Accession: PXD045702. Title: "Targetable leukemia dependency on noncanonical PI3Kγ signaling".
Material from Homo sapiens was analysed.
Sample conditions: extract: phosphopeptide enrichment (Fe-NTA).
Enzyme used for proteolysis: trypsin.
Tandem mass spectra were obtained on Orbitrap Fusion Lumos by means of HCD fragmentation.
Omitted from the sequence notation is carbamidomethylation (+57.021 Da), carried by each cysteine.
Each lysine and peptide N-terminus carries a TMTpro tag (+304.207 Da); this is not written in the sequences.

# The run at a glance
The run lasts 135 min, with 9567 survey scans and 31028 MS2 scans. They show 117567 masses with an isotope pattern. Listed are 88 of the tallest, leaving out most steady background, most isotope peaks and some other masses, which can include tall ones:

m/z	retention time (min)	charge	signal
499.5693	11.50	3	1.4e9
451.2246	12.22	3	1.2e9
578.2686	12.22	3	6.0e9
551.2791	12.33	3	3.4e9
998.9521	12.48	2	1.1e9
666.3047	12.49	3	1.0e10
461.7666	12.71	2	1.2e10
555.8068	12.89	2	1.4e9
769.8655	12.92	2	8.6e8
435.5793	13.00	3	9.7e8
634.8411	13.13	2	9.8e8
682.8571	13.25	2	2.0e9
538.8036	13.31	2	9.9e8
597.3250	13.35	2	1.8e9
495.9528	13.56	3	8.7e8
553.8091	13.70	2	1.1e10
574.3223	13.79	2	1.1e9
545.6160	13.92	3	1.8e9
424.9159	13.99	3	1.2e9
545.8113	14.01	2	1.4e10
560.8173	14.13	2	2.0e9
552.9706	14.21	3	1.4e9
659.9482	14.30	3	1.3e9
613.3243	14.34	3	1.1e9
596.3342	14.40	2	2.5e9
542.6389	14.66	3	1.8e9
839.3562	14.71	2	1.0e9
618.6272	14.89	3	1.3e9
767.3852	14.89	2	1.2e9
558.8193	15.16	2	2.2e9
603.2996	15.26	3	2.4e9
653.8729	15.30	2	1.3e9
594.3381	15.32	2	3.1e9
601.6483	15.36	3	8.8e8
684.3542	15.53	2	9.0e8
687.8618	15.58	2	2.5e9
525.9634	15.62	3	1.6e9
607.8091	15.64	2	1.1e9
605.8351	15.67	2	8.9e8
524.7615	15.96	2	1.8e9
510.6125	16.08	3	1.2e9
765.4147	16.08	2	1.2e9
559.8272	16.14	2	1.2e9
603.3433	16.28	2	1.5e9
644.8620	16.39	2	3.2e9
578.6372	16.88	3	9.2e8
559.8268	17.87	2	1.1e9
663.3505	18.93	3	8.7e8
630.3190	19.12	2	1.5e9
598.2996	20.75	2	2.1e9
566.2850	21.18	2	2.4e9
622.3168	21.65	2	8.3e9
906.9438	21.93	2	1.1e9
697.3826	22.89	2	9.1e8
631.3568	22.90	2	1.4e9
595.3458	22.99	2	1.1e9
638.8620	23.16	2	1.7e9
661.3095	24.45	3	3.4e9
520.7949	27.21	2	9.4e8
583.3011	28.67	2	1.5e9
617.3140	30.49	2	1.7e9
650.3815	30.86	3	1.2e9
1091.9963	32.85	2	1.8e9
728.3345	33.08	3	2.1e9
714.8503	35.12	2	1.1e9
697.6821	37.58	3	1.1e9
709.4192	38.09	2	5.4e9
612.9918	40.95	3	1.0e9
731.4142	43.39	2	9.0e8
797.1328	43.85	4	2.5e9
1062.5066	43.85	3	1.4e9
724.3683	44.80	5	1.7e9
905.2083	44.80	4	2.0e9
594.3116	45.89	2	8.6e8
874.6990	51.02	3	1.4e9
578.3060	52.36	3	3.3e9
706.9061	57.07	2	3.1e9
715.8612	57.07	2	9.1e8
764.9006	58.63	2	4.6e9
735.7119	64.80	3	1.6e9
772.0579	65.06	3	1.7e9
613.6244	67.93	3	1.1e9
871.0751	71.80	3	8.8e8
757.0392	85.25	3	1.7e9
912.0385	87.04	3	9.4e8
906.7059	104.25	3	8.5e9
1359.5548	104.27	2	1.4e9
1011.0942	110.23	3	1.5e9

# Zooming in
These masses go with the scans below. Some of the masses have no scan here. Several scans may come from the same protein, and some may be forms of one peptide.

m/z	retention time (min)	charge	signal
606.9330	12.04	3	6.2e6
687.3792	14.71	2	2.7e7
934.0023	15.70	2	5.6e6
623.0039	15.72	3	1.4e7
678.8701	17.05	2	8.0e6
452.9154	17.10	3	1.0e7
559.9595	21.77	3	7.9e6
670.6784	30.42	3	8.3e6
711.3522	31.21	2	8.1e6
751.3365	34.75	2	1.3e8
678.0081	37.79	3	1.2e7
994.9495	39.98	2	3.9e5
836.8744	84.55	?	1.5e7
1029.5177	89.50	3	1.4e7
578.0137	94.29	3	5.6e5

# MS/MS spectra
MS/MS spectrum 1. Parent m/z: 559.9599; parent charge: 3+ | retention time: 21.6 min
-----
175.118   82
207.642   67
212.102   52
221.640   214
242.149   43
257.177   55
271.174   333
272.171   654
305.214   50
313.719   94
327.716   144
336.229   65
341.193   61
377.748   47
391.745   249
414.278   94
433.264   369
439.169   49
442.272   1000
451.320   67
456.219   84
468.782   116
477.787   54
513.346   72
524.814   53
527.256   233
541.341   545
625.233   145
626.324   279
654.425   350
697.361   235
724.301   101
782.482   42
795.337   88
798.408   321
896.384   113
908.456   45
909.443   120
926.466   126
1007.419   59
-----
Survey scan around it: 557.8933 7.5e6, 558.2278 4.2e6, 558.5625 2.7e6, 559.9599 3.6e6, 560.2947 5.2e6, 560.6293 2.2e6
Fragment annotation: 175.12 y(1); 221.64 b(1)++; 242.15 internal LQ; 271.17 b(2)++; 272.17 y(2); 305.21 whole tag; 327.72 b(3)++; 341.19 y(3)-H3PO4; 391.75 b(4)++; 414.28 a(1); 433.26 b(5)-H2O++; 439.17 y(3); 442.27 b(1); 456.22 y(4)-H3PO4; 468.78 b(6)-H2O++; 477.79 b(6)++; 513.35 a(2); 527.26 y(5)-H3PO4; 541.34 b(2); 625.23 y(5); 626.32 y(6)-H3PO4; 654.43 b(3); 697.36 y(7)-H3PO4; 724.30 y(6); 782.48 b(4); 795.34 y(7); 798.41 y(8)-H3PO4; 896.38 y(8); 926.47 y(9)-H3PO4; 1007.42 y(9)-NH3
Assignment: HVLQTAVADS(+79.97)PR
Confidence: 0.99

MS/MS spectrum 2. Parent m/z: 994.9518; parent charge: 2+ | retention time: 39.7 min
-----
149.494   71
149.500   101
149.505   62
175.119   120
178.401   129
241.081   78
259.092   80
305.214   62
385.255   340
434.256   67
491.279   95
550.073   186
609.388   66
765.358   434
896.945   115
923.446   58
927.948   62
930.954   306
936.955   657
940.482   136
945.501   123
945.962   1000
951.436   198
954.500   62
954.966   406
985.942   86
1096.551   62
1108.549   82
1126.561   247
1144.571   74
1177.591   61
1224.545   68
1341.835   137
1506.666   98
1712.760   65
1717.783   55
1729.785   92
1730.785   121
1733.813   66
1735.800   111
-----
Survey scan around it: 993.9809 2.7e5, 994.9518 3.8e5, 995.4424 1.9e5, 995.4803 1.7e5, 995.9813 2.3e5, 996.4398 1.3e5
Fragment annotation: 175.12 y(1); 305.21 whole tag; 385.26 y(3); 434.26 b(1); 765.36 b(4); 923.45 a(5); 940.48 y(10)-H3PO4; 945.96 parent-H3PO4++; 951.44 b(5); 985.94 parent-H2O++; 1126.56 y(11)-H3PO4; 1224.55 y(11); 1506.67 b(12)-H3PO4
Assignment: EESDWPASGSSS(+79.97)PLR
Confidence: 0.60
Also possible: EESDWPAS(+79.97)GSSSPLR - 0.10; EESDWPASGSS(+79.97)SPLR - 0.10; EESDWPASGS(+79.97)SSPLR - 0.10
These differ only in where the modification sits.

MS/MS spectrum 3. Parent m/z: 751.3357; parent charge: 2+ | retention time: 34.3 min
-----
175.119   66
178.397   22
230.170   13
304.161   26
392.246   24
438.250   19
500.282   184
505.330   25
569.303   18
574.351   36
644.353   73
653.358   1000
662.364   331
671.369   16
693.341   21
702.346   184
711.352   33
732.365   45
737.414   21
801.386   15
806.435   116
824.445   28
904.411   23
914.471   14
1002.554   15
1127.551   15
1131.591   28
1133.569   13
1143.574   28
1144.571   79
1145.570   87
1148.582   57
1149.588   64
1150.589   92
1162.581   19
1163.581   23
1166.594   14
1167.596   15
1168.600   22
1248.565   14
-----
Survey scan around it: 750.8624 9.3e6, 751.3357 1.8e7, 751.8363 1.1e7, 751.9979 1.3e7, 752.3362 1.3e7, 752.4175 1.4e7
Fragment annotation: 175.12 y(1); 304.16 y(2); 392.25 b(1); 500.28 y(4); 505.33 b(2); 569.30 y(5)-H3PO4; 574.35 b(3)-H3PO4; 702.35 parent-H3PO4++; 732.37 y(6)-H3PO4; 737.41 b(4)-H3PO4; 904.41 b(5)-H3PO4
Assignment: SLS(+79.97)YS(+79.97)PVER
Confidence: 0.99

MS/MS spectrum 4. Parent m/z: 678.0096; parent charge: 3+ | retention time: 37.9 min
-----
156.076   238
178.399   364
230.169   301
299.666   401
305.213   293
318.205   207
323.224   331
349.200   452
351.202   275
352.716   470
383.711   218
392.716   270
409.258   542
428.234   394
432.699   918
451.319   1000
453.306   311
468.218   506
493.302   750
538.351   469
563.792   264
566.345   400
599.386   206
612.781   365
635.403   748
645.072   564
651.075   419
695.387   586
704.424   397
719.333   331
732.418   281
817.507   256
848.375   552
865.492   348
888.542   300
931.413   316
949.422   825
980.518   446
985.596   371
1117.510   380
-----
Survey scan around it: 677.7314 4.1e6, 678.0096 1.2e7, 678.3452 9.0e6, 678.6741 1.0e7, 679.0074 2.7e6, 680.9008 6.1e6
Fragment annotation: 299.67 b(3)-H3PO4++; 305.21 whole tag; 349.20 b(4)-H3PO4++; 392.72 b(5)-H3PO4++; 428.23 b(6)-H3PO4++; 432.70 b(5)-H2O++; 451.32 y(1); 468.22 b(6)-H2O++; 563.79 b(9)-H3PO4++; 566.35 y(2); 612.78 b(9)++; 695.39 y(3); 865.49 y(5); 980.52 y(6)
Assignment: SHS(+79.97)VSAVDGLEDK
Confidence: 0.55
Also possible: S(+79.97)HSVSAVDGLEDK - 0.40
These differ only in where the modification sits.

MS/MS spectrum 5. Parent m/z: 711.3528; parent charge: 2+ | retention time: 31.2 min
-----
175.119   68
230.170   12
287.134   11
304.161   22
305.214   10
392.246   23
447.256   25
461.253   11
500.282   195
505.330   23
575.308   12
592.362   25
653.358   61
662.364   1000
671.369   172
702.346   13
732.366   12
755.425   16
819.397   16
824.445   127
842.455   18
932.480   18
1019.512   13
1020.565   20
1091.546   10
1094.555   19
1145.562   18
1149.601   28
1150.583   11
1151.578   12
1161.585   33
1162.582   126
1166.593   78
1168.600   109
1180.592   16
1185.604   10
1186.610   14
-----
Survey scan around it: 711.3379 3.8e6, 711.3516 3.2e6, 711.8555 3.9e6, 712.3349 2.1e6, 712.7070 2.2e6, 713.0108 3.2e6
Compared with scan 3, the neutral mass is about 79.97 Da lighter. Recurring here: that scan's b(1), b(2), y(1), y(2) and y(4).
Fragment annotation: 175.12 y(1); 287.13 y(2)-NH3; 304.16 y(2); 305.21 whole tag; 392.25 b(1); 500.28 y(4); 505.33 b(2); 592.36 b(3); 662.36 parent-H3PO4++; 702.35 parent-H2O++; 732.37 y(6)-H3PO4; 755.43 b(4); 819.40 y(7)-H3PO4; 824.45 b(5)-H3PO4; 932.48 y(8)-H3PO4; 1020.57 b(7)-H3PO4; 1149.60 b(8)-H3PO4
Assignment: SLSYS(+79.97)PVER
Confidence: 0.99

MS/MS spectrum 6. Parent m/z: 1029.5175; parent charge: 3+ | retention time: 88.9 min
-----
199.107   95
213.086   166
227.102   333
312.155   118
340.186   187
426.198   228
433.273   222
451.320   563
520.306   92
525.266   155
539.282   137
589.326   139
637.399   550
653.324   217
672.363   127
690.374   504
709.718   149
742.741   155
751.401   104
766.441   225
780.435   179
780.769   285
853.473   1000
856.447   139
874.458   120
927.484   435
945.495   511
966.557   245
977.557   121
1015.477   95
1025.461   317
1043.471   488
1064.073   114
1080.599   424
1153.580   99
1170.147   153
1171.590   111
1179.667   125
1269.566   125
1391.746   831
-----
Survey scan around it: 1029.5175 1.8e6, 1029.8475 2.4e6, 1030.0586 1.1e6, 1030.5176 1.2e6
Fragment annotation: 199.11 internal TP; 213.09 internal PD; 227.10 internal PE; 312.16 internal PDV; 340.19 internal PEL; 426.20 internal PDVN; 433.27 b(1); 451.32 y(1); 520.31 b(2); 525.27 internal PELGQ; 539.28 internal PDVNI; 589.33 b(3)-H3PO4; 637.40 y(2); 653.32 internal PELGQQ; 690.37 b(4)-H3PO4; 751.40 y(10)-H2O++; 766.44 y(3); 853.47 y(4); 874.46 b(6)-H3PO4; 945.50 b(7)-H3PO4; 966.56 y(5); 1015.48 a(7); 1025.46 b(7)-H2O; 1043.47 b(7); 1080.60 y(6); 1171.59 b(9)-H3PO4; 1179.67 y(7); 1269.57 b(9); 1391.75 y(9)
Assignment: QSS(+79.97)TPSAPELGQQPDVNISEWK
Confidence: 0.60
Also possible: QSST(+79.97)PSAPELGQQPDVNISEWK - 0.40
These differ only in where the modification sits.

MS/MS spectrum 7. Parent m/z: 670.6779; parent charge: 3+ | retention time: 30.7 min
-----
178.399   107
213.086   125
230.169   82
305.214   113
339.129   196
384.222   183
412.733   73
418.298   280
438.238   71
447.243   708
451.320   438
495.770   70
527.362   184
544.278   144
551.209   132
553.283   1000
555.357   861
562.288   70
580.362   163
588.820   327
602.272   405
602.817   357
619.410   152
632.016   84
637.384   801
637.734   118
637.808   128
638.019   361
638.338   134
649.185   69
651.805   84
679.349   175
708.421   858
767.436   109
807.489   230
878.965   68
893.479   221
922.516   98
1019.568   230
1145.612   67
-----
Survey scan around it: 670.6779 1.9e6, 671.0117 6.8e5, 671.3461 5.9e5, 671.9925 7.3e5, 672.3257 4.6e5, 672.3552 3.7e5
Fragment annotation: 213.09 internal PD; 305.21 whole tag; 384.22 b(4)++; 412.73 b(5)++; 418.30 b(1); 447.24 b(6)-H3PO4++; 451.32 y(1); 495.77 b(7)-H3PO4++; 527.36 a(2); 553.28 b(8)-H3PO4++; 555.36 b(2); 580.36 y(2); 602.27 b(8)++; 602.82 b(9)-H3PO4++; 637.38 y(3); 638.02 parent-H3PO4+++; 638.34 b(10)-H3PO4++; 649.19 internal PDGS(+79.97)PD; 651.81 b(9)++; 679.35 y(11)-H3PO4++; 708.42 y(4); 767.44 b(4); 807.49 y(5); 893.48 b(6)-H3PO4; 922.52 y(6); 1019.57 y(7); 1145.61 y(9)-H3PO4
Assignment: LHPDGS(+79.97)PDVAGEK
Confidence: 0.99

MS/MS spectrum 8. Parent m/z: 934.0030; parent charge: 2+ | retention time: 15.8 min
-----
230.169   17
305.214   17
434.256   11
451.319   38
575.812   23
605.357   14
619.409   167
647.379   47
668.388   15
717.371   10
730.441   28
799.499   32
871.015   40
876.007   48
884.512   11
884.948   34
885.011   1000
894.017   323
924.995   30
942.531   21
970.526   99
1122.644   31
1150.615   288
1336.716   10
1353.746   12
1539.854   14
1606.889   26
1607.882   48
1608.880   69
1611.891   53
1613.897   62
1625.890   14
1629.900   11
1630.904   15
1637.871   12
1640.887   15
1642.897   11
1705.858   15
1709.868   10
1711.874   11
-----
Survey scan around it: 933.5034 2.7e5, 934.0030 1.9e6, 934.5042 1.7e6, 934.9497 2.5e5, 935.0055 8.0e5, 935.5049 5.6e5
Fragment annotation: 305.21 whole tag; 434.26 b(1); 451.32 y(1); 575.81 b(8)-H3PO4++; 619.41 y(3); 647.38 b(3); 668.39 y(10)-H3PO4++; 717.37 y(10)++; 799.50 y(5)-H3PO4; 885.01 parent-H3PO4++; 925.00 parent-H2O++; 942.53 a(6); 970.53 b(6); 1122.64 y(8)-H3PO4; 1150.62 b(8)-H3PO4
Assignment: EGRPPEPT(+79.97)PAK
Confidence: 0.99

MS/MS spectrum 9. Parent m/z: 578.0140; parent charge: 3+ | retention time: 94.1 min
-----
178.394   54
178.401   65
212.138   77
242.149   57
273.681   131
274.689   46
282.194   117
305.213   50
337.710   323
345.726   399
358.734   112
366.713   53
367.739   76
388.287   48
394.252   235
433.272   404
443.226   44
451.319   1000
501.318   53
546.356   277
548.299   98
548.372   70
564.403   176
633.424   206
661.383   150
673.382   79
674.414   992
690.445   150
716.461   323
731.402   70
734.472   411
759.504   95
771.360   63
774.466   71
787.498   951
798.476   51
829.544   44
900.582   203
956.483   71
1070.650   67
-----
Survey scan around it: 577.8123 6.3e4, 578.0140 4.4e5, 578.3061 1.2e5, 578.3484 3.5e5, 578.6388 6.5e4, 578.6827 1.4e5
Fragment annotation: 242.15 internal LQ; 305.21 whole tag; 367.74 y(4)-H3PO4++; 433.27 b(1); 451.32 y(1); 546.36 b(2); 564.40 y(2); 633.42 y(3)-H3PO4; 674.41 b(3); 731.40 y(3); 734.47 y(4)-H3PO4; 759.50 a(4); 787.50 b(4); 900.58 b(5); 1070.65 b(7)-H3PO4
Assignment: QLQLITS(+79.97)LK
Confidence: 0.99

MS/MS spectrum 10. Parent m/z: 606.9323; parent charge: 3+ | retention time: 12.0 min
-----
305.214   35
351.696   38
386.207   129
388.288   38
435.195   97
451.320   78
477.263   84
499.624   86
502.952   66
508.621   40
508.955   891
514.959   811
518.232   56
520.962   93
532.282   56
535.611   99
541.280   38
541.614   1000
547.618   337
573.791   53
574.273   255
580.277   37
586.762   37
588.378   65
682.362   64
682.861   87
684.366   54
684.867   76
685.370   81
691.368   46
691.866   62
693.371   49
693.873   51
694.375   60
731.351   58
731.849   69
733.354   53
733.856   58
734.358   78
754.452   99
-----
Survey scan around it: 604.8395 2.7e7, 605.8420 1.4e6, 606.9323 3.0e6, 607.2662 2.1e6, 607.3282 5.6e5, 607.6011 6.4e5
Fragment annotation: 305.21 whole tag; 351.70 b(4)-H3PO4++; 435.20 b(5)-H3PO4++; 451.32 y(1); 477.26 b(2); 574.27 parent-H3PO4+++; 588.38 y(2); 754.45 y(4)-H3PO4
Assignment: GDS(+79.97)RS(+79.97)PS(+79.97)HK
Confidence: 0.85
Also possible: none of these - 0.15

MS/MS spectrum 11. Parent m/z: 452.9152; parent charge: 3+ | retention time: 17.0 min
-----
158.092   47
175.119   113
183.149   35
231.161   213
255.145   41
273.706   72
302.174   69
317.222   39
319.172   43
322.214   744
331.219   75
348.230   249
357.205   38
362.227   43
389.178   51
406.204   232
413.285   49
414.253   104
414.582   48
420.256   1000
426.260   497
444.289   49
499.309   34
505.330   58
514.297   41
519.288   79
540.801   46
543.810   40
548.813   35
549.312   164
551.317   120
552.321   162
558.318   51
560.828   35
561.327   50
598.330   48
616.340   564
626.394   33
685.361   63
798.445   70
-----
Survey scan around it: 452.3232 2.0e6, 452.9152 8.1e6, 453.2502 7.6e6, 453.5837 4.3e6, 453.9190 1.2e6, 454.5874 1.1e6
Fragment annotation: 158.09 y(1)-NH3; 175.12 y(1); 319.17 y(3); 322.21 b(3)-H3PO4++; 389.18 y(4)-NH3; 406.20 y(4); 420.26 parent-H3PO4+++; 499.31 b(7)-H3PO4++; 598.33 y(6)-H2O; 616.34 y(6)
Assignment: S(+79.97)LRLPSGSR
Confidence: 0.90
Also possible: S(+79.97)LRPLSGSR - 0.05
The peaks leave doubt about the order of one residue pair.

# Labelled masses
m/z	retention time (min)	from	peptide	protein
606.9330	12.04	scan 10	GDS(+79.97)RS(+79.97)PS(+79.97)HK	SRRM2
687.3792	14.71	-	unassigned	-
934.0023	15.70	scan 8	EGRPPEPT(+79.97)PAK	SRRM2
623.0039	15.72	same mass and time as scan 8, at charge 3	EGRPPEPT(+79.97)PAK	SRRM2
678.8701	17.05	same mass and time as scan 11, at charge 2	S(+79.97)LRLPSGSR	-
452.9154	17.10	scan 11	S(+79.97)LRLPSGSR	-
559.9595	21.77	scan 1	HVLQTAVADS(+79.97)PR	TICRR
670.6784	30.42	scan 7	LHPDGS(+79.97)PDVAGEK	TICRR
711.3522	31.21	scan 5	SLSYS(+79.97)PVER	SRRM2
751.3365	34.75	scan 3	SLS(+79.97)YS(+79.97)PVER	SRRM2
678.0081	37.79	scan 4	SHS(+79.97)VSAVDGLEDK (site uncertain)	TICRR
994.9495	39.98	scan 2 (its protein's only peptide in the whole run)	EESDWPASGSSS(+79.97)PLR (site uncertain)	PHF23 (rests on one peptide)
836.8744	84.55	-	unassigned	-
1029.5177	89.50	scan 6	QSS(+79.97)TPSAPELGQQPDVNISEWK (site uncertain)	PHKB (or a close relative)
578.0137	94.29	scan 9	QLQLITS(+79.97)LK	SHTN1

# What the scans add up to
- Scans 1, 4 and 7: 3 peptides of Treslin (TICRR, Q7Z2Z1). These scans cover residues 432-443, 594-606 and 936-948 of its 1910 residues.
- Scans 3, 5, 8 and 10: 3 peptides of Serine/arginine repetitive matrix protein 2 (SRRM2, Q9UQ35). These scans cover residues 2592-2602, 2690-2698 and 2725-2733 of its 2752 residues.